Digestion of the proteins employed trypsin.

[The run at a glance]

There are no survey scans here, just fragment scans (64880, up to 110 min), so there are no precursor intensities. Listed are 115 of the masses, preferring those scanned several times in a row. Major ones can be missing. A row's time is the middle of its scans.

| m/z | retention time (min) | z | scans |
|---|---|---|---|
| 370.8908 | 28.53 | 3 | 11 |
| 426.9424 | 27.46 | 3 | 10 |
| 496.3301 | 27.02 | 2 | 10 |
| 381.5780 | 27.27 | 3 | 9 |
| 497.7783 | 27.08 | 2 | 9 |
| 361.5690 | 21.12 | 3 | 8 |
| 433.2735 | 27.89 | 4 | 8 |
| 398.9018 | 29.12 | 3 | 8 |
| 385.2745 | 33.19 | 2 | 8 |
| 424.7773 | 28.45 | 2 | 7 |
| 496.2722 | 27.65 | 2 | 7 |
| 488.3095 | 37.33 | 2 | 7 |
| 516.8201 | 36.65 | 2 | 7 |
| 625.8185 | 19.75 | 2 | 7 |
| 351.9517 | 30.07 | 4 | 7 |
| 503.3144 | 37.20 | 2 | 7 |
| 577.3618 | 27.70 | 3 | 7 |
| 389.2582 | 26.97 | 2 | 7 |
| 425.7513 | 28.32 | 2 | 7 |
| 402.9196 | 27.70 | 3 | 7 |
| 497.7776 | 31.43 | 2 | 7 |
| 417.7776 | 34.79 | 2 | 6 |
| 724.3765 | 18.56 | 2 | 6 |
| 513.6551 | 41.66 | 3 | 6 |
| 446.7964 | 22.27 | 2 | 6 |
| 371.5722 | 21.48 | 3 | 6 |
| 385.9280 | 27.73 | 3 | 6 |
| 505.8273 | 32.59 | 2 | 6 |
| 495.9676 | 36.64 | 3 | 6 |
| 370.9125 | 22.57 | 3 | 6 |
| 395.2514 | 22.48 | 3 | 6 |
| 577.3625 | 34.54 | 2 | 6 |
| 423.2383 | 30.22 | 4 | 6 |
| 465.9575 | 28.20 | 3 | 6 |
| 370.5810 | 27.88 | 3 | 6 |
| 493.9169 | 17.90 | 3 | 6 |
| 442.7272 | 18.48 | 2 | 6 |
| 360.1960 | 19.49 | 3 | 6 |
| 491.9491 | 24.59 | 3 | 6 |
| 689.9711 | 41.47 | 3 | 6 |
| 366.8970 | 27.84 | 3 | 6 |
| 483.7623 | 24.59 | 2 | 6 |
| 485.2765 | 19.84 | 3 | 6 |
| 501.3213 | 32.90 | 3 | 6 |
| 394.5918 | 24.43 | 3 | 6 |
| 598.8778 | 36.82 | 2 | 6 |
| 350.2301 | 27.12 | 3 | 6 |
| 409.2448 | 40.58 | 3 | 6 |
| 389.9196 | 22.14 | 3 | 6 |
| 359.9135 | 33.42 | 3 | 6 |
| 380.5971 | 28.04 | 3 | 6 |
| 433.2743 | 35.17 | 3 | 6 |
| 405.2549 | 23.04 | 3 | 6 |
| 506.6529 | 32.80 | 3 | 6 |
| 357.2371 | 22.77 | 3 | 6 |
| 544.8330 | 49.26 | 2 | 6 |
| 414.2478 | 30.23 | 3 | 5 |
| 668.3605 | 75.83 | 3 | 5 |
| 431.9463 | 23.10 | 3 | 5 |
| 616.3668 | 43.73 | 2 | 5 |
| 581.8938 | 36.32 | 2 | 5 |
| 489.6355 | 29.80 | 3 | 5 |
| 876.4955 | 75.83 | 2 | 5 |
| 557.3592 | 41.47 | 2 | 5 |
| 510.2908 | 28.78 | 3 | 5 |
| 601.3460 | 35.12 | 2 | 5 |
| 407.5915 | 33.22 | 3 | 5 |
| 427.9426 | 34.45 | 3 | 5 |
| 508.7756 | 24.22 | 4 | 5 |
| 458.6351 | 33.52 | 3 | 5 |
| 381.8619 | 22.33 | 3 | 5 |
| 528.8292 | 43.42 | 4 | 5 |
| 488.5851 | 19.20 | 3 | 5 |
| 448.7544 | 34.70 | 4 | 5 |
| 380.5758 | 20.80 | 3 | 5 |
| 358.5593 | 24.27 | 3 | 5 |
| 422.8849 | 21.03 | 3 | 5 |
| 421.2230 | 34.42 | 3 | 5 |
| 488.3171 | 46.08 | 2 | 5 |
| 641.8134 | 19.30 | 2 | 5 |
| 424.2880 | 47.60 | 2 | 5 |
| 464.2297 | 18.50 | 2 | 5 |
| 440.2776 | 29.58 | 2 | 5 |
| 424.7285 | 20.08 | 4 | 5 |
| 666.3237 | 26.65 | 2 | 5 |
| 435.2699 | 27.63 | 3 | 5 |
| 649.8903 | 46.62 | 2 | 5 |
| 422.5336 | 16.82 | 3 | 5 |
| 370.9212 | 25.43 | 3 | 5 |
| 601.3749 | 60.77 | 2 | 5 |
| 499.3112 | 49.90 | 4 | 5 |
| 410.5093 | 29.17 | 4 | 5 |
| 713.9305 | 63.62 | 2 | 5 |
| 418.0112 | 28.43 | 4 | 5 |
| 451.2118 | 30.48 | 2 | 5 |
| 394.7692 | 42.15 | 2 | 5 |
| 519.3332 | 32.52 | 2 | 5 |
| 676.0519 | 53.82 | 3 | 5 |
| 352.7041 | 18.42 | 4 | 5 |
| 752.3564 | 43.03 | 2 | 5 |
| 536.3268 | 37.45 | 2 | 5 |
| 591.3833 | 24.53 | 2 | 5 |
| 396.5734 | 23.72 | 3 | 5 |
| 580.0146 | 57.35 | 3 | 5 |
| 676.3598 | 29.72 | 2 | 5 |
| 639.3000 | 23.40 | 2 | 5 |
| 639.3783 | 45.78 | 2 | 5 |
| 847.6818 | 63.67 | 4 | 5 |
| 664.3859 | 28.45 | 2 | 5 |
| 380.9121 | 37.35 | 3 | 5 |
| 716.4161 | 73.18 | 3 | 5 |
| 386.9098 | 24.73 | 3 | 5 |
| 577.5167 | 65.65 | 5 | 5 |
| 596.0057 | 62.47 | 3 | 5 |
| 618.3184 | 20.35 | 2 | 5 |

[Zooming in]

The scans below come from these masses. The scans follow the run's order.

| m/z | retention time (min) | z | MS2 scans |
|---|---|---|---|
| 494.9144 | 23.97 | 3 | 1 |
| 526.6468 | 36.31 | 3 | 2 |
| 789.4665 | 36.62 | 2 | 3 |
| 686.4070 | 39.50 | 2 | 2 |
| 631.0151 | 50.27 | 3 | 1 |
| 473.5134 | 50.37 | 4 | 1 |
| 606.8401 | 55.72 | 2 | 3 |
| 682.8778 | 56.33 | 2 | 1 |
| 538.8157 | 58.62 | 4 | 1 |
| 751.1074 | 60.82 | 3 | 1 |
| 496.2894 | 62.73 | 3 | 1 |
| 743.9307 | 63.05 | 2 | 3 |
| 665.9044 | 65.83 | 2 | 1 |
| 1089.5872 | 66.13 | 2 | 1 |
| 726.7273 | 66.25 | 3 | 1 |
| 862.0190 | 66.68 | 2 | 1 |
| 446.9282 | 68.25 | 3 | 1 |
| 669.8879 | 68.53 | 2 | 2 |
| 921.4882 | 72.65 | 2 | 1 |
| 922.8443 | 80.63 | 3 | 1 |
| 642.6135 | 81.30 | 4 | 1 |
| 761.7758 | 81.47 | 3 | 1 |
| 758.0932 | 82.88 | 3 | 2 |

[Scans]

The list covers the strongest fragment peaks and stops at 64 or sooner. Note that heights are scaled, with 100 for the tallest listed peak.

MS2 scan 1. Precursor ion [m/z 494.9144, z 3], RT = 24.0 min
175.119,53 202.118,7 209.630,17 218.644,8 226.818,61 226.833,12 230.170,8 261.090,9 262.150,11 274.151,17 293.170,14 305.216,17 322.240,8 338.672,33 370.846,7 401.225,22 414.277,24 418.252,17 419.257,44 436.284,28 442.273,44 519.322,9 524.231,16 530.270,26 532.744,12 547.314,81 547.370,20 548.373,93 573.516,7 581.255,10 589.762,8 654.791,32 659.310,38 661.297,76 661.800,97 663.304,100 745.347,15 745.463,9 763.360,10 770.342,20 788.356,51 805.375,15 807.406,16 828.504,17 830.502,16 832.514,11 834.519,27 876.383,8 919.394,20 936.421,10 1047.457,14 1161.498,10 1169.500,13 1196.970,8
Top candidate: (+304.21)-NQMEEESRR
Assignment confidence: secure
Ion assignments: [(547.314, "b2"), (175.119, "y1"), (788.356, "y6-NH3"), (419.257, "b1"), (659.310, "y5-NH3"), (338.672, "y5++"), (530.270, "y4-NH3"), (401.225, "y3-NH3"), (919.394, "y7-NH3"), (418.252, "y3"), (305.216, "tag ion"), (209.630, "y3++"), (274.151, "y4++"), (807.406, "b4"), (524.231, "y8-NH3++"), (805.375, "y6"), (532.744, "y8++"), (936.421, "y7"), (519.322, "a2")]

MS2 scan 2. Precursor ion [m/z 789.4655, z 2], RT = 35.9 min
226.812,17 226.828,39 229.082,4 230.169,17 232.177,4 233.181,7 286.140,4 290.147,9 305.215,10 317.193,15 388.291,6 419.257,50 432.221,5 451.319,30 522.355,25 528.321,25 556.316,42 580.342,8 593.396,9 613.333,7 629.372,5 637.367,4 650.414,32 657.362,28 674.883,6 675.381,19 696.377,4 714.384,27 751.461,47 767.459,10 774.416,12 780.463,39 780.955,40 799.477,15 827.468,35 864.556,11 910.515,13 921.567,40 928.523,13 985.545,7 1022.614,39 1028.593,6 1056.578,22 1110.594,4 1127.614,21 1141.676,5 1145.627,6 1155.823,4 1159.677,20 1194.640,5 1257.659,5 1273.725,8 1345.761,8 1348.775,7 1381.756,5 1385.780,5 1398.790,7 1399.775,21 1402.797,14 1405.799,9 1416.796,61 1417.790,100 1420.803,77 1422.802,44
Top candidate: (+304.21)-NHTGITGAAK(+304.21)
Assignment confidence: secure
Ion assignments: [(419.257, "b1"), (751.461, "y5"), (556.316, "b2"), (921.567, "y7"), (780.955, "prec-NH3++"), (1022.614, "y8"), (780.463, "prec-H2O++"), (827.468, "b5"), (650.414, "y4"), (451.319, "y1"), (657.362, "b3"), (714.384, "b4"), (522.355, "y2"), (528.321, "a2"), (1056.578, "b8"), (1127.614, "b9"), (1159.677, "y9"), (799.477, "a5"), (910.515, "b6-H2O"), (928.523, "b6"), (864.556, "y6"), (305.215, "tag ion"), (593.396, "y3"), (580.342, "y9++"), (985.545, "b7"), (1141.676, "y9-H2O"), (629.372, "a3"), (696.377, "b4-H2O"), (1110.594, "b9-NH3")]

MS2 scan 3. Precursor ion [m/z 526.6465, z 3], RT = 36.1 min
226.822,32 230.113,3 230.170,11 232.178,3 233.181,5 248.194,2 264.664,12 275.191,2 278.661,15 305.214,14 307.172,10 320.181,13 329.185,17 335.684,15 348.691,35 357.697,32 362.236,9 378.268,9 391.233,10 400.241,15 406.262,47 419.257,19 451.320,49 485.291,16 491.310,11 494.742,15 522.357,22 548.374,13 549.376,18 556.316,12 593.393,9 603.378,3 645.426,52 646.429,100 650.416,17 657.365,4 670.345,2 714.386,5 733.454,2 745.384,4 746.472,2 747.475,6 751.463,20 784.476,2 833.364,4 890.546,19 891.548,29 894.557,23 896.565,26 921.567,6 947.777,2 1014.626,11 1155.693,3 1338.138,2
The same neutral mass as scan 2, at another charge and at about the same time. Recurring here: that scan's b3, b4, y1, y2, y3, y4, y5 and y7.
Top candidate: (+304.21)-NHTGITGAAK(+304.21)
Assignment confidence: secure
Ion assignments: [(451.320, "y1"), (348.691, "b4-H2O++"), (357.697, "b4++"), (522.357, "y2"), (751.463, "y5"), (419.257, "b1"), (650.416, "y4"), (329.185, "b3++"), (278.661, "b2++"), (305.214, "tag ion"), (320.181, "b3-H2O++"), (556.316, "b2"), (593.393, "y3"), (921.567, "y7"), (714.386, "b4"), (657.365, "b3"), (230.113, "TGA internal"), (733.454, "y5-H2O")]

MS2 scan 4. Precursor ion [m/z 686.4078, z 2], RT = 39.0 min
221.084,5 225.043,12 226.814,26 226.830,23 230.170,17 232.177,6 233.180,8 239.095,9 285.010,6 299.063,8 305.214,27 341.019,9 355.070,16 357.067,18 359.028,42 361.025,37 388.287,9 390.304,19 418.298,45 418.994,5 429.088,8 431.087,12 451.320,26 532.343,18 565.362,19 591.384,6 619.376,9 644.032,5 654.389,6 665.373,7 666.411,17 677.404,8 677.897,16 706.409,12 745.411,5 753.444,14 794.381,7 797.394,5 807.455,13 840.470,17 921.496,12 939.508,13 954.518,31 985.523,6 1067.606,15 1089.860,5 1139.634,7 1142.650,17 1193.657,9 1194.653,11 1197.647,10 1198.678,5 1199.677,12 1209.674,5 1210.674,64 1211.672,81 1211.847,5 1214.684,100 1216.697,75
Top candidate: (+304.21)-INSSTNK(+304.21)
Assignment confidence: secure
Ion assignments: [(418.298, "b1"), (954.518, "y6"), (305.214, "tag ion"), (451.320, "y1"), (390.304, "a1"), (565.362, "y2"), (532.343, "b2"), (840.470, "y5"), (666.411, "y3"), (677.897, "prec-NH3++"), (753.444, "y4"), (807.455, "b5"), (921.496, "b6"), (706.409, "b4"), (619.376, "b3"), (677.404, "prec-H2O++"), (591.384, "a3")]

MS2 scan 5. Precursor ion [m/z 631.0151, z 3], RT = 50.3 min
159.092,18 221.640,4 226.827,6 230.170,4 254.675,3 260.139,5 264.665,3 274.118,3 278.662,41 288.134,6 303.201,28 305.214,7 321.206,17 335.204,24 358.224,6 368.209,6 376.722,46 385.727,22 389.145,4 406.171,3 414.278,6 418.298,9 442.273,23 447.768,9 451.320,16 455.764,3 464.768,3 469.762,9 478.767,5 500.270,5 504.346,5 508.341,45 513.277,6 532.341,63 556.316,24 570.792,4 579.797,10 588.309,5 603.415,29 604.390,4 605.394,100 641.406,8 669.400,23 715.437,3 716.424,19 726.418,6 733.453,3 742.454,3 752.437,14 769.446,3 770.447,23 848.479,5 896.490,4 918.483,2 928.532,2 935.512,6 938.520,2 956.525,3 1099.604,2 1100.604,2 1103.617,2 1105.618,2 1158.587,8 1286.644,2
Top candidate: (+304.21)-HNLTWSDQPGK(+304.21)
Assignment confidence: secure
Ion assignments: [(605.394, "y3"), (376.722, "b4-H2O++"), (508.341, "y2"), (278.662, "b2++"), (303.201, "y3++"), (556.316, "b2"), (335.204, "b3++"), (669.400, "b3"), (770.447, "b4"), (442.273, "b1"), (385.727, "b4++"), (716.424, "y4-NH3"), (159.092, "imm. W"), (451.320, "y1"), (752.437, "b4-H2O"), (579.797, "b7++"), (469.762, "b5-H2O++"), (641.406, "a3"), (1158.587, "b7"), (305.214, "tag ion"), (414.278, "a1"), (935.512, "y6"), (288.134, "TW internal"), (513.277, "b6-H2O++"), (478.767, "b5++"), (848.479, "y5"), (260.139, "TW-CO internal"), (221.640, "b1++"), (570.792, "b7-H2O++"), (389.145, "WSD internal"), (274.118, "WS internal"), (956.525, "b5"), (715.437, "y4-H2O"), (742.454, "a4"), (254.675, "y2++"), (733.453, "y4"), (918.483, "y6-NH3"), (938.520, "b5-H2O"), (928.532, "a5"), (1286.644, "b8")]

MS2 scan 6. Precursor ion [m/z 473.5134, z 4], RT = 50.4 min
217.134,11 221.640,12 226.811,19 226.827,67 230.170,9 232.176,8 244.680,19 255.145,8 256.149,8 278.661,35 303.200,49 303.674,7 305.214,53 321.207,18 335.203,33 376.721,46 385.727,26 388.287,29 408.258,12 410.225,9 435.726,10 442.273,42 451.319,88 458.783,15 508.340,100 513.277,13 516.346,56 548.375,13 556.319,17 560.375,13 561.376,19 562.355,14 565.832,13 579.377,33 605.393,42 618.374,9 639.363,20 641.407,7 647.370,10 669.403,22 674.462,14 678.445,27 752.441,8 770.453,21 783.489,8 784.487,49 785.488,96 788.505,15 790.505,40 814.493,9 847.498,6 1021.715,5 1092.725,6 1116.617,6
Same neutral mass as scan 5, at another charge and at about the same time. Recurring here: scan 5's b3, b3++, b4, b4++, y1, y2, y3 and y3++.
Top candidate: (+304.21)-HNLTWSDQPGK(+304.21)
Assignment confidence: secure
Ion assignments: [(508.340, "y2"), (451.319, "y1"), (305.214, "tag ion"), (303.200, "y3++"), (376.721, "b4-H2O++"), (442.273, "b1"), (605.393, "y3"), (278.661, "b2++"), (335.203, "b3++"), (385.727, "b4++"), (669.403, "b3"), (770.453, "b4"), (556.319, "b2"), (513.277, "b6-H2O++"), (221.640, "b1++"), (752.441, "b4-H2O"), (641.407, "a3")]

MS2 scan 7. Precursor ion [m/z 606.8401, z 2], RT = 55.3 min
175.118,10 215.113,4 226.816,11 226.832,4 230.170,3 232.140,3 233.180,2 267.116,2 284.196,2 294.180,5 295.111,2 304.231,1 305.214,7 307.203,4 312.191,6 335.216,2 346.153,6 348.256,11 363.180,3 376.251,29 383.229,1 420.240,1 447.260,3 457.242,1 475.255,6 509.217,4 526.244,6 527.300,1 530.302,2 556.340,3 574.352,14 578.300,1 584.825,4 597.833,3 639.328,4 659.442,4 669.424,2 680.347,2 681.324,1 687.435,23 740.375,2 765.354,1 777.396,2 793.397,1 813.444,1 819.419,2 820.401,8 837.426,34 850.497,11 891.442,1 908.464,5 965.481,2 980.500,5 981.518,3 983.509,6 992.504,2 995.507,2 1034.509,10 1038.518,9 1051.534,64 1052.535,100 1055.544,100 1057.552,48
Top candidate: (+304.21)-APTIYMGR
Assignment confidence: secure
Ion assignments: [(837.426, "y7"), (376.251, "b1"), (687.435, "b4"), (574.352, "b3"), (348.256, "a1"), (850.497, "b5"), (175.118, "y1"), (820.401, "y7-NH3"), (305.214, "tag ion"), (475.255, "PTIY internal"), (526.244, "y4"), (312.191, "PTI internal"), (346.153, "y3-NH3"), (294.180, "PTI-H2O internal"), (509.217, "y4-NH3"), (659.442, "a4"), (215.113, "y2-NH3"), (639.328, "y5"), (363.180, "y3"), (556.340, "b3-H2O"), (597.833, "prec-H2O++"), (232.140, "y2"), (740.375, "y6"), (669.424, "b4-H2O"), (819.419, "y7-H2O")]

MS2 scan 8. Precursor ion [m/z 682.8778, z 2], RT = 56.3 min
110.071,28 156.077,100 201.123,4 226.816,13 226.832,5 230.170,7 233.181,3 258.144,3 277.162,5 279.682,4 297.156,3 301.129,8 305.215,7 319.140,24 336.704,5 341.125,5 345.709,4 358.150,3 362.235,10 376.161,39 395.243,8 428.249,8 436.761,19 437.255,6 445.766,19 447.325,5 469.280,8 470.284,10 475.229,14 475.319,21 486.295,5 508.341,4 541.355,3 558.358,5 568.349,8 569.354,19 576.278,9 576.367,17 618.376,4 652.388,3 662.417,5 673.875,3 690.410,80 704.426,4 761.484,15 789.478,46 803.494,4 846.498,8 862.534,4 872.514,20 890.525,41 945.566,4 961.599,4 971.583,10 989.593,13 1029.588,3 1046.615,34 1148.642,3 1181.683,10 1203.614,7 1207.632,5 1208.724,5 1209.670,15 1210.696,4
Top candidate: (+304.21)-GLTNVTVGYH
Assignment confidence: secure
Ion assignments: [(156.077, "y1"), (690.410, "b4"), (789.478, "b5"), (890.525, "b6"), (376.161, "y3"), (1046.615, "b8"), (110.071, "imm. H"), (319.140, "y2"), (475.319, "b2"), (872.514, "b6-H2O"), (576.367, "b3"), (1209.670, "b9"), (761.484, "a5"), (475.229, "y4"), (989.593, "b7"), (971.583, "b7-H2O"), (362.235, "b1"), (1181.683, "a9"), (576.278, "y5"), (428.249, "LTNV internal"), (301.129, "y2-H2O"), (305.215, "tag ion"), (558.358, "b3-H2O"), (447.325, "a2"), (662.417, "a4"), (862.534, "a6"), (201.123, "VT internal"), (961.599, "a7"), (258.144, "TVG internal"), (358.150, "y3-H2O"), (673.875, "prec-H2O++"), (1029.588, "b8-NH3")]

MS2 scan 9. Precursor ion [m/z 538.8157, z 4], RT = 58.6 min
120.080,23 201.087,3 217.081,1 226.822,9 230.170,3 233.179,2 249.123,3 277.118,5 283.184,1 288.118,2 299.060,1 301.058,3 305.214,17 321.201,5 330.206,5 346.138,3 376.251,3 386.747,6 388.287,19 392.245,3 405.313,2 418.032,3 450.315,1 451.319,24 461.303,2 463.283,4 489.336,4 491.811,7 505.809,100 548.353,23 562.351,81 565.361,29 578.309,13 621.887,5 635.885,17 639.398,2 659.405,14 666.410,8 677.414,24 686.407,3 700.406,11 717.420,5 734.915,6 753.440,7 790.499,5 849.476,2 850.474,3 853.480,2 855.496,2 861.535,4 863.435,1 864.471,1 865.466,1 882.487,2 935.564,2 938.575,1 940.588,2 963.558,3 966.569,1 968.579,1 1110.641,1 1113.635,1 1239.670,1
Top candidate: (+304.21)-SADK(+304.21)IFESTNK(+304.21)
Assignment confidence: secure
Ion assignments: [(505.809, "b4++"), (562.351, "b5++"), (565.361, "y2"), (451.319, "y1"), (120.080, "imm. F"), (305.214, "tag ion"), (635.885, "b6++"), (578.309, "b3"), (700.406, "b7++"), (666.410, "y3"), (753.440, "y4"), (734.915, "b8-H2O++"), (277.118, "FE internal"), (463.283, "b2"), (249.123, "FE-CO internal"), (392.245, "b1"), (882.487, "y5"), (217.081, "ES internal"), (283.184, "y2++"), (864.471, "y5-H2O")]

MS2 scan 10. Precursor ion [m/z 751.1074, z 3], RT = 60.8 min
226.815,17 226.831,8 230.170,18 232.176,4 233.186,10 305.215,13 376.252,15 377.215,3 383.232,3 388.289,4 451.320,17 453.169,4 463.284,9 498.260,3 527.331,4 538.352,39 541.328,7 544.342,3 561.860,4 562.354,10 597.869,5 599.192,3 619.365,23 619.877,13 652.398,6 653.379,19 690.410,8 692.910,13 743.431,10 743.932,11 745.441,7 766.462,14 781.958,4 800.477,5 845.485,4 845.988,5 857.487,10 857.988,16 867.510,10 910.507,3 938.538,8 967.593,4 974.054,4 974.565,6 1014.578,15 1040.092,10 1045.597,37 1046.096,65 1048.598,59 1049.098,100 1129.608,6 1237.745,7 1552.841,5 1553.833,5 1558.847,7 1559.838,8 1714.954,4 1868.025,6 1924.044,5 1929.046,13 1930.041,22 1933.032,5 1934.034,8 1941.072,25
Top candidate: (+304.21)-ASVQK(+304.21)DFTIDSK(+304.21)
Assignment confidence: secure
Ion assignments: [(538.352, "y2"), (653.379, "y3"), (451.320, "y1"), (857.988, "b10++ M+1"), (1014.578, "y6"), (376.252, "b1"), (766.462, "y4"), (305.215, "tag ion"), (692.910, "b7++"), (743.932, "b8++ M+1"), (857.487, "b10++"), (867.510, "y5"), (743.431, "b8++"), (562.354, "b3"), (463.284, "b2"), (938.538, "y11++"), (690.410, "b4"), (1237.745, "b6"), (745.441, "prec-NH3+++"), (1129.608, "y7"), (845.988, "y9++ M+1"), (561.860, "b5++"), (845.485, "y9++"), (544.342, "b3-H2O")]

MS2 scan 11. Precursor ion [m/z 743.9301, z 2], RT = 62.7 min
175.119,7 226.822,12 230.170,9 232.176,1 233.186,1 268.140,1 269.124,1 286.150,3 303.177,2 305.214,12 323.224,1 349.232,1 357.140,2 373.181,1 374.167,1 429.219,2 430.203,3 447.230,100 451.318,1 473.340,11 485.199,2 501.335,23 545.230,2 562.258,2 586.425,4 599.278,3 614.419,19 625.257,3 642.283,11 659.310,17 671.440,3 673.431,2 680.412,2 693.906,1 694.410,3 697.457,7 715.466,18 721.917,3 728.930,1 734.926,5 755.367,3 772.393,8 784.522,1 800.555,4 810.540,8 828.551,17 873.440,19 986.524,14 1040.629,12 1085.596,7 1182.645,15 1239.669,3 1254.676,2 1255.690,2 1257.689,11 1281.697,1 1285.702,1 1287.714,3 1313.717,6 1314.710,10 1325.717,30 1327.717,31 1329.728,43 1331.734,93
Top candidate: (+304.21)-PVITLPDGSQR
Assignment confidence: secure
Ion assignments: [(447.230, "y4"), (501.335, "b2"), (614.419, "b3"), (873.440, "y8"), (715.466, "b4"), (659.310, "y6"), (828.551, "b5"), (986.524, "y9"), (1040.629, "b7"), (305.214, "tag ion"), (642.283, "y6-NH3"), (473.340, "a2"), (810.540, "b5-H2O"), (772.393, "y7"), (1085.596, "y10"), (175.119, "y1"), (697.457, "b4-H2O"), (734.926, "prec-H2O++"), (586.425, "a3"), (800.555, "a5"), (286.150, "y2-NH3"), (755.367, "y7-NH3"), (430.203, "y4-NH3"), (303.177, "y2"), (429.219, "y4-H2O"), (545.230, "y5-NH3"), (562.258, "y5"), (485.199, "PDGSQ internal"), (357.140, "PDGS internal"), (373.181, "y3-NH3")]

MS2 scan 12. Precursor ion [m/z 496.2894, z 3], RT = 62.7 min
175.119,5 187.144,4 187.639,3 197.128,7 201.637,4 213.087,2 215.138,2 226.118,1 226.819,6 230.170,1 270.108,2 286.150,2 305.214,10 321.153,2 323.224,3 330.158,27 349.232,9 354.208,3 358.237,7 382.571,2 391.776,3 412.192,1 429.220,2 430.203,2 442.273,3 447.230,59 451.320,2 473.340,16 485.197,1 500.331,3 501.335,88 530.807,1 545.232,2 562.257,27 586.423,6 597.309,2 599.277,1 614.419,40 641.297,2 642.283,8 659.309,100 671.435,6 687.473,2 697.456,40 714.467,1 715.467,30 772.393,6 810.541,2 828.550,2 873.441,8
The same neutral mass as scan 11, in a different charge state and at about the same time. Recurring here: scan 11's b4, b5, y1, y4, y5, y6, y7 and y8.
Top candidate: (+304.21)-PVITLPDGSQR
Assignment confidence: secure
Ion assignments: [(659.309, "y6"), (501.335, "b2"), (447.230, "y4"), (614.419, "b3"), (697.456, "b4-H2O"), (715.467, "b4"), (562.257, "y5"), (330.158, "y6++"), (473.340, "a2"), (305.214, "tag ion"), (873.441, "y8"), (642.283, "y6-NH3"), (197.128, "IT-H2O internal"), (772.393, "y7"), (586.423, "a3"), (175.119, "y1"), (187.144, "IT-CO internal"), (213.087, "PD internal"), (641.297, "y6-H2O"), (321.153, "y6-H2O++"), (286.150, "y2-NH3"), (429.220, "y4-H2O"), (430.203, "y4-NH3"), (810.541, "b5-H2O"), (545.232, "y5-NH3"), (687.473, "a4"), (270.108, "PDG internal"), (828.550, "b5"), (215.138, "IT internal"), (485.197, "PDGSQ internal")]

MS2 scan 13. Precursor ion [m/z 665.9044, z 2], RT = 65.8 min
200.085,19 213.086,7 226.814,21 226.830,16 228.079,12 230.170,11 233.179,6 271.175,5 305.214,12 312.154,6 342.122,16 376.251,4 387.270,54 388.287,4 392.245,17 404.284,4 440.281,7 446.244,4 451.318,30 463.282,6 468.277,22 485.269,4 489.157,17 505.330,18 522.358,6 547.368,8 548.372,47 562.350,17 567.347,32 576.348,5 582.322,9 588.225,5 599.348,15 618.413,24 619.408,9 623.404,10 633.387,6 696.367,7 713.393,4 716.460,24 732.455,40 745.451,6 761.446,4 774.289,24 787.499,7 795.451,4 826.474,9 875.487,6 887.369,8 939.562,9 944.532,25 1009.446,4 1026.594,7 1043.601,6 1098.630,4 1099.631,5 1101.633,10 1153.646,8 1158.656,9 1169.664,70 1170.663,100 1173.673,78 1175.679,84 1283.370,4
Top candidate: (+304.21)-SIINPDVIR
Assignment confidence: secure
Ion assignments: [(387.270, "y3"), (732.455, "b4"), (944.532, "b6"), (618.413, "b3"), (505.330, "b2"), (392.245, "b1"), (599.348, "y5"), (305.214, "tag ion"), (939.562, "y8"), (826.474, "y7"), (582.322, "y5-NH3"), (696.367, "y6-NH3"), (1043.601, "b7"), (312.154, "PDV internal"), (271.175, "y2-NH3"), (713.393, "y6"), (485.269, "y4-NH3")]

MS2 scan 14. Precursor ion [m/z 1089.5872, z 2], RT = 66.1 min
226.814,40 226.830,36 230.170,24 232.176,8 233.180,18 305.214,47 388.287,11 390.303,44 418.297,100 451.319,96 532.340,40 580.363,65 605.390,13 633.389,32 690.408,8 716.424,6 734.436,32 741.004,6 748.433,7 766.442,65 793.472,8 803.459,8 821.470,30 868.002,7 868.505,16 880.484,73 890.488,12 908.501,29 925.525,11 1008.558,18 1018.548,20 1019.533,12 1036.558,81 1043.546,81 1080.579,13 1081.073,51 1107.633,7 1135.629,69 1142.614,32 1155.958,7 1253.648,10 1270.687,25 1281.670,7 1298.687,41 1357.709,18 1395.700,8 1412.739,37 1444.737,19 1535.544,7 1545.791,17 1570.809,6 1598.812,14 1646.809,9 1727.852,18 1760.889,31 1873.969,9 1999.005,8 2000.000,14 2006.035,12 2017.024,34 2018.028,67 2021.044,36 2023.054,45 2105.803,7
Top candidate: (+304.21)-INTTSSQVYNWEK(+304.21)
Assignment confidence: secure
Ion assignments: [(418.297, "b1"), (451.319, "y1"), (1043.546, "y5"), (1036.558, "b7"), (880.484, "y4"), (1135.629, "b8"), (766.442, "y3"), (580.363, "y2"), (1081.073, "prec-NH3++"), (305.214, "tag ion"), (390.303, "a1"), (1298.687, "b9"), (532.340, "b2"), (1412.739, "b10"), (633.389, "b3"), (734.436, "b4"), (1142.614, "y6"), (1760.889, "y12"), (821.470, "b5"), (908.501, "b6"), (1270.687, "y7"), (1018.548, "b7-H2O"), (1444.737, "y9"), (1357.709, "y8"), (1727.852, "b12"), (1008.558, "a7"), (1545.791, "y10"), (1598.812, "b11"), (1080.579, "prec-H2O++"), (605.390, "a3"), (890.488, "b6-H2O"), (1019.533, "b7-NH3"), (1253.648, "y7-NH3"), (1395.700, "b10-NH3"), (803.459, "b5-H2O"), (793.472, "a5"), (1281.670, "b9-NH3"), (1107.633, "a8"), (748.433, "y3-H2O"), (1570.809, "a11"), (716.424, "b4-H2O")]

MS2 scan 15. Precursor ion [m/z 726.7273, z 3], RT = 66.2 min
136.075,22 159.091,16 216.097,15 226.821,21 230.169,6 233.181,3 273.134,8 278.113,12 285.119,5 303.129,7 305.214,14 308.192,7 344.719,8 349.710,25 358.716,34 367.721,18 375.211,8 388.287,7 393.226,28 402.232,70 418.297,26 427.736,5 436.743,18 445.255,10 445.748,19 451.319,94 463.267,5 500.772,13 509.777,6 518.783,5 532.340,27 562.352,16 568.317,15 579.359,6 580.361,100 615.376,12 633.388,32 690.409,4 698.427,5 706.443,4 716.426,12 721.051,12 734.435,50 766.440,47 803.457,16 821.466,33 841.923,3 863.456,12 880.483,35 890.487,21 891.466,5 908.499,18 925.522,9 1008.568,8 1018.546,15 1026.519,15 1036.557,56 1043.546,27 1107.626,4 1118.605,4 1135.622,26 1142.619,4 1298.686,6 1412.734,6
The same neutral mass as scan 14, in a different charge state and at about the same time. Shared peaks include that scan's b9, b10, y1, y2, y3, y4, y5 and y6.
Top candidate: (+304.21)-INTTSSQVYNWEK(+304.21)
Assignment confidence: secure
Ion assignments: [(580.361, "y2"), (451.319, "y1"), (1036.557, "b7"), (734.435, "b4"), (766.440, "y3"), (880.483, "y4"), (821.466, "b5"), (633.388, "b3"), (1043.546, "y5"), (532.340, "b2"), (418.297, "b1"), (1135.622, "b8"), (136.075, "imm. Y"), (890.487, "b6-H2O"), (908.499, "b6"), (159.091, "imm. W"), (803.457, "b5-H2O"), (562.352, "y2-H2O"), (1026.519, "y5-NH3"), (216.097, "NT internal"), (1018.546, "b7-H2O"), (305.214, "tag ion"), (278.113, "YN internal"), (716.426, "b4-H2O"), (615.376, "b3-H2O"), (863.456, "y4-NH3"), (721.051, "prec-NH3+++"), (1008.568, "a7"), (375.211, "y3-NH3++"), (303.129, "SSQ internal"), (1298.686, "b9"), (1412.734, "b10"), (285.119, "SSQ-H2O internal"), (891.466, "b6-NH3"), (706.443, "a4"), (1118.605, "b8-NH3"), (1107.626, "a8"), (1142.619, "y6")]

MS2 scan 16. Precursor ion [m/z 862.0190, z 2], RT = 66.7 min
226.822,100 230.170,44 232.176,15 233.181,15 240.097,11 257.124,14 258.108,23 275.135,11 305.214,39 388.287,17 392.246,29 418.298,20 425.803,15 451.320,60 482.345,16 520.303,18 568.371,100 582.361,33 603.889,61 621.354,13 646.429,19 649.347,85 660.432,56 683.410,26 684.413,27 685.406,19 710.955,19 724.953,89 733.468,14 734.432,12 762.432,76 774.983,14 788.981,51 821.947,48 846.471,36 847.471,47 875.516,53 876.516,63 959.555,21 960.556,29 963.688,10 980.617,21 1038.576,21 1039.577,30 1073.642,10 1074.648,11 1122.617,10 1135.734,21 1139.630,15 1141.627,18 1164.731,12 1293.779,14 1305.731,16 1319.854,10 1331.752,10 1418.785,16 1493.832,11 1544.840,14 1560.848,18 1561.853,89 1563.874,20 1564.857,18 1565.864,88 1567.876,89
Top candidate: (+304.21)-IK(+304.21)IGDALEQQ
Assignment confidence: secure
Ion assignments: [(568.371, "b5++"), (724.953, "b8++"), (603.889, "b6++"), (660.432, "b7++"), (788.981, "b9++"), (305.214, "tag ion"), (258.108, "y2-NH3"), (1135.734, "b5"), (418.298, "b1"), (1305.731, "y9"), (257.124, "y2-H2O"), (275.135, "y2"), (963.688, "b3"), (1319.854, "b7")]
Likely co-fragmented peptide: (+304.21)-SQEIIYTMK(+304.21), charge 2, m/z 860.99; its peaks: y1 451.320, b2 520.303, y2 582.361, b3 649.347, y3 683.410, b4 762.432, y4 846.471, b5 875.516, y5 959.555, b6 1038.576, b7 1139.630

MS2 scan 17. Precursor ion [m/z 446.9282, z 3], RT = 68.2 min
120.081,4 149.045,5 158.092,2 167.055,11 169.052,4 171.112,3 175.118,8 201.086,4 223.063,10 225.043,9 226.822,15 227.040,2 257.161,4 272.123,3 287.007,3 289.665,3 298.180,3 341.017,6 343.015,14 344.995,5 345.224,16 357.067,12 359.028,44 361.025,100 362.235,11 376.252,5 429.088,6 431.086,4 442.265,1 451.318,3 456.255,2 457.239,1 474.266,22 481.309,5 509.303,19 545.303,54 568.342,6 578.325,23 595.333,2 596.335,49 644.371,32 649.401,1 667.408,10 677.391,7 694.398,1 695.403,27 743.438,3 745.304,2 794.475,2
Top candidate: (+304.21)-GFSVVAEAVR
Assignment confidence: secure
Ion assignments: [(545.303, "y5"), (596.335, "b3"), (644.371, "y6"), (695.403, "b4"), (578.325, "b3-H2O"), (474.266, "y4"), (509.303, "b2"), (345.224, "y3"), (362.235, "b1"), (667.408, "a4"), (175.118, "y1"), (677.391, "b4-H2O"), (568.342, "a3"), (481.309, "a2"), (201.086, "AE internal"), (257.161, "y2-NH3"), (120.081, "imm. F"), (272.123, "AEA internal"), (171.112, "VA internal"), (743.438, "y7"), (158.092, "y1-NH3"), (794.475, "b5"), (456.255, "y4-H2O"), (457.239, "y4-NH3")]

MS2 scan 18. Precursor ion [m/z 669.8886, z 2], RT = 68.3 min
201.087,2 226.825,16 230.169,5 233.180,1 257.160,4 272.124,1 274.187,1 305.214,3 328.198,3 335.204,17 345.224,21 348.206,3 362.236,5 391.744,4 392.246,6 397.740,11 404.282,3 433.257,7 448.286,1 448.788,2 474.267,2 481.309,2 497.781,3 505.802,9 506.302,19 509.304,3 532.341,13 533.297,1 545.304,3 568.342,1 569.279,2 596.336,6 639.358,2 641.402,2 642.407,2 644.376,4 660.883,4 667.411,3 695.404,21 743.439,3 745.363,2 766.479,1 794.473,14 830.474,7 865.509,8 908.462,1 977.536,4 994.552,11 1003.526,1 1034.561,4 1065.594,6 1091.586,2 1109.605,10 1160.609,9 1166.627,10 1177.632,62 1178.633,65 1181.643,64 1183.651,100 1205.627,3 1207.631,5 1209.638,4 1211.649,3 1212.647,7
Same neutral mass as scan 17, in a different charge state and at about the same time. Recurring here: scan 17's b3, b4, b5, y3, y4, y5, y6 and y7.
Top candidate: (+304.21)-GFSVVAEAVR
Assignment confidence: secure
Ion assignments: [(695.404, "b4"), (345.224, "y3"), (794.473, "b5"), (994.552, "b7"), (865.509, "b6"), (830.474, "y8"), (1065.594, "b8"), (596.336, "b3"), (362.236, "b1"), (660.883, "prec-H2O++"), (977.536, "y9"), (644.376, "y6"), (257.160, "y2-NH3"), (545.304, "y5"), (509.304, "b2"), (743.439, "y7"), (667.411, "a4"), (328.198, "y3-NH3"), (305.214, "tag ion"), (474.267, "y4"), (481.309, "a2"), (272.124, "AEA internal"), (766.479, "a5"), (568.342, "a3"), (274.187, "y2")]

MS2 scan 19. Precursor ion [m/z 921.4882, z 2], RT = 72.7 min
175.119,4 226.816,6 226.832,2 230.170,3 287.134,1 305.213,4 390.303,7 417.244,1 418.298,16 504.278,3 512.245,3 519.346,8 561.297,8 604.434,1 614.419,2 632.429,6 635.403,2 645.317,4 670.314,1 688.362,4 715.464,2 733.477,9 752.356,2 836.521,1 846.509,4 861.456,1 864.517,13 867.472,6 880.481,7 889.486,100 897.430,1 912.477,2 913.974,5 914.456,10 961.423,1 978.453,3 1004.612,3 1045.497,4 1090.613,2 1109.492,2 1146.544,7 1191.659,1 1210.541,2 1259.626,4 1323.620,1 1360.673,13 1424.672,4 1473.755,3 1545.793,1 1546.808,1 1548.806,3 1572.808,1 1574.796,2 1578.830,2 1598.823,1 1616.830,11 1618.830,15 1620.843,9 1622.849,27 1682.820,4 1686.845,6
Top candidate: (+304.21)-LTLTMPETM(+15.99)SIER
Assignment confidence: secure
Ion assignments: [(889.486, "prec-CH4SO++"), (418.298, "b1"), (1360.673, "y12-CH4SO"), (864.517, "b5"), (914.456, "y8-CH4SO"), (733.477, "b4"), (519.346, "b2"), (1146.544, "y10-CH4SO"), (390.303, "a1"), (632.429, "b3"), (305.213, "tag ion"), (1259.626, "y11-CH4SO"), (175.119, "y1"), (688.362, "y6-CH4SO"), (1424.672, "y12"), (846.509, "b5-H2O"), (1045.497, "y9-CH4SO"), (978.453, "y8"), (504.278, "y4"), (715.464, "b4-H2O"), (1210.541, "y10"), (912.477, "prec-H2O++"), (1090.613, "b7"), (614.419, "b3-H2O"), (1109.492, "y9"), (752.356, "y6"), (1323.620, "y11"), (417.244, "y3"), (836.521, "a5"), (604.434, "a3"), (1191.659, "b8"), (961.423, "y8-NH3"), (287.134, "y2-NH3")]

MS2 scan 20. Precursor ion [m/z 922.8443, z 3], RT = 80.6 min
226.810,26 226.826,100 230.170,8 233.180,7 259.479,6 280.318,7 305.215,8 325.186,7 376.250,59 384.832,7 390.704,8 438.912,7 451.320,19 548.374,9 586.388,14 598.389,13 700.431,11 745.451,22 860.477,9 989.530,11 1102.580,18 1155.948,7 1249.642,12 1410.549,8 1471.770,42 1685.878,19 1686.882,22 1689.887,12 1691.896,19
Top candidate: unidentified

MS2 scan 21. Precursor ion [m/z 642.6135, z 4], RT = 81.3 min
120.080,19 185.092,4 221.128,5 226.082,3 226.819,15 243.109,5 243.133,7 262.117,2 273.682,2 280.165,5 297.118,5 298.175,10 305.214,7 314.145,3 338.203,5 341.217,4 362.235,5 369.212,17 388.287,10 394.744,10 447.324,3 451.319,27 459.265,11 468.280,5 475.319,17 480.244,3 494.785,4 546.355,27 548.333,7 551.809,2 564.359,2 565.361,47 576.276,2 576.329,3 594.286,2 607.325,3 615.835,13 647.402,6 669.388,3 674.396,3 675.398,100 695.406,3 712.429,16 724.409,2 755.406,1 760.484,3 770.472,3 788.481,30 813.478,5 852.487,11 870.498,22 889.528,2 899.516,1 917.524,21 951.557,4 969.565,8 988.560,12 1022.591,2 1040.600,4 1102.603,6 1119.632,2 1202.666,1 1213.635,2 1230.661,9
Top candidate: (+304.21)-GLAELEANQPSLAVGTFNK(+304.21)
Assignment confidence: secure
Ion assignments: [(675.398, "b4"), (565.361, "y2"), (788.481, "b5"), (451.319, "y1"), (546.355, "b3"), (870.498, "y5"), (917.524, "b6"), (120.080, "imm. F"), (475.319, "b2"), (369.212, "PSLA internal"), (712.429, "y3"), (988.560, "b7"), (852.487, "y5-H2O"), (298.175, "PSL internal"), (1230.661, "b9"), (969.565, "y6"), (305.214, "tag ion"), (243.133, "EL internal"), (548.333, "y2-NH3"), (1102.603, "b8"), (647.402, "a4"), (280.165, "PSL-H2O internal"), (813.478, "y4"), (362.235, "b1"), (468.280, "PSLAV internal"), (243.109, "NQ internal"), (341.217, "LAVG internal"), (951.557, "y6-H2O"), (185.092, "PS internal"), (1040.600, "y7"), (314.145, "ANQ internal"), (447.324, "a2"), (760.484, "a5"), (695.406, "y3-NH3"), (770.472, "b5-H2O"), (669.388, "y10++"), (262.117, "FN internal"), (889.528, "a6"), (1213.635, "b9-NH3"), (724.409, "y11-H2O++"), (1022.591, "y7-H2O"), (899.516, "b6-H2O"), (1202.666, "a9")]

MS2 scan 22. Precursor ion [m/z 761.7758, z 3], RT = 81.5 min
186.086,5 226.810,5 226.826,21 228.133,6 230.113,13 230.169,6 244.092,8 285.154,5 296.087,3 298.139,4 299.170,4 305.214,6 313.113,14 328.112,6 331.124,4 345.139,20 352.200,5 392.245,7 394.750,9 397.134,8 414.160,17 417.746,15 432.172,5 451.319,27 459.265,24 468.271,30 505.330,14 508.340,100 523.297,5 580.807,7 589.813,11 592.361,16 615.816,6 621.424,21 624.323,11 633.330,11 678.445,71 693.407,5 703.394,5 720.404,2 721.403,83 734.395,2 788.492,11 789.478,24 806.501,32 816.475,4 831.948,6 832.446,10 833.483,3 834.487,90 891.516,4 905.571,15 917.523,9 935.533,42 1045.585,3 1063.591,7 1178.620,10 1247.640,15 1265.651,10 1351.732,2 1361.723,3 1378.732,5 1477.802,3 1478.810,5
Top candidate: (+304.21)-SISEITQDSLVQGLGK(+304.21)
Assignment confidence: secure
Ion assignments: [(508.340, "y2"), (834.487, "b5"), (721.403, "b4"), (678.445, "y4"), (935.533, "b6"), (806.501, "y5"), (451.319, "y1"), (789.478, "y5-NH3"), (621.424, "y3"), (345.139, "TQD internal"), (592.361, "b3"), (1247.640, "b9-H2O"), (905.571, "y6"), (505.330, "b2"), (313.113, "QDS-H2O internal"), (230.113, "TQ internal"), (1265.651, "b9"), (1178.620, "b8"), (917.523, "b6-H2O"), (244.092, "QD internal"), (392.245, "b1"), (1063.591, "b7"), (305.214, "tag ion"), (228.133, "VQ internal"), (432.172, "TQDS internal"), (1378.732, "b10"), (703.394, "b4-H2O"), (285.154, "VQG internal"), (186.086, "QG internal"), (1478.810, "b11 M+1"), (693.407, "a4"), (331.124, "QDS internal"), (816.475, "b5-H2O"), (299.170, "QGL internal"), (1045.585, "b7-H2O"), (1477.802, "b11")]

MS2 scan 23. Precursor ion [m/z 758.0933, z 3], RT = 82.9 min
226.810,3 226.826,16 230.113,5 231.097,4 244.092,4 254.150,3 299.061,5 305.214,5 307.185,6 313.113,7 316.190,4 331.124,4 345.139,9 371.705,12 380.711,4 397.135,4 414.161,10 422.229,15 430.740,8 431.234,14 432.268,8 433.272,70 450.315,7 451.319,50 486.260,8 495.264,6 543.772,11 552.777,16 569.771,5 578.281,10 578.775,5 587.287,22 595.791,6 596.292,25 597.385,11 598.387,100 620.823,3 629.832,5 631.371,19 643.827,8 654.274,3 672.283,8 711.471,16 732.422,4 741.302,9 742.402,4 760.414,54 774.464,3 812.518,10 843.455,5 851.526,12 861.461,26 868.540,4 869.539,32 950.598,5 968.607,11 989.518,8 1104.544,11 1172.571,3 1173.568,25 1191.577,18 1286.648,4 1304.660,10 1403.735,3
Top candidate: (+304.21)-QPTETQDSLVGTLFK(+304.21)
Assignment confidence: secure
Ion assignments: [(598.387, "y2"), (433.272, "b1"), (760.414, "b4"), (451.319, "y1"), (869.539, "y5"), (861.461, "b5"), (1173.568, "b8-H2O"), (631.371, "b3"), (1191.577, "b8"), (711.471, "y3"), (851.526, "y5-H2O"), (1104.544, "b7"), (968.607, "y6"), (1304.660, "b9"), (812.518, "y4"), (345.139, "TQD internal"), (989.518, "b6"), (672.283, "PTETQD internal"), (313.113, "QDS-H2O internal"), (230.113, "TQ internal"), (950.598, "y6-H2O"), (305.214, "tag ion"), (843.455, "b5-H2O"), (244.092, "QD internal"), (231.097, "TE internal"), (732.422, "a4"), (1286.648, "b9-H2O"), (742.402, "b4-H2O"), (331.124, "QDS internal"), (1403.735, "b10")]

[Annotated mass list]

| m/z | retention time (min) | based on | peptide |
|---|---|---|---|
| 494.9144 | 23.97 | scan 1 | (+304.21)-NQMEEESRR |
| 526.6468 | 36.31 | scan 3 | (+304.21)-NHTGITGAAK(+304.21) |
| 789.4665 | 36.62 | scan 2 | (+304.21)-NHTGITGAAK(+304.21) |
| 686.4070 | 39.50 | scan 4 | (+304.21)-INSSTNK(+304.21) |
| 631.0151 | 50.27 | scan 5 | (+304.21)-HNLTWSDQPGK(+304.21) |
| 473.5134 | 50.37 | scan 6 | (+304.21)-HNLTWSDQPGK(+304.21) |
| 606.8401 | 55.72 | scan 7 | (+304.21)-APTIYMGR |
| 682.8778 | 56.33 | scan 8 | (+304.21)-GLTNVTVGYH |
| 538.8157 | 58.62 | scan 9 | (+304.21)-SADK(+304.21)IFESTNK(+304.21) |
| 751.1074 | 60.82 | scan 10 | (+304.21)-ASVQK(+304.21)DFTIDSK(+304.21) |
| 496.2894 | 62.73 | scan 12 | (+304.21)-PVITLPDGSQR |
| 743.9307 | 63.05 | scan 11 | (+304.21)-PVITLPDGSQR |
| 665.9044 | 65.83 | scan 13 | (+304.21)-SIINPDVIR |
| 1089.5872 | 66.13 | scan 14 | (+304.21)-INTTSSQVYNWEK(+304.21) |
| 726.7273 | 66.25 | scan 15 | (+304.21)-INTTSSQVYNWEK(+304.21) |
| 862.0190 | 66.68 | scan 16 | (+304.21)-IK(+304.21)IGDALEQQ |
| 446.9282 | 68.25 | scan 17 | (+304.21)-GFSVVAEAVR |
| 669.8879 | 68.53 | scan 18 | (+304.21)-GFSVVAEAVR |
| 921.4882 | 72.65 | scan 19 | (+304.21)-LTLTMPETM(+15.99)SIER |
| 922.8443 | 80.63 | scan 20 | unknown |
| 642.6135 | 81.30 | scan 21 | (+304.21)-GLAELEANQPSLAVGTFNK(+304.21) |
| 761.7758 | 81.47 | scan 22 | (+304.21)-SISEITQDSLVQGLGK(+304.21) |
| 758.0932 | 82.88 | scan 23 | (+304.21)-QPTETQDSLVGTLFK(+304.21) |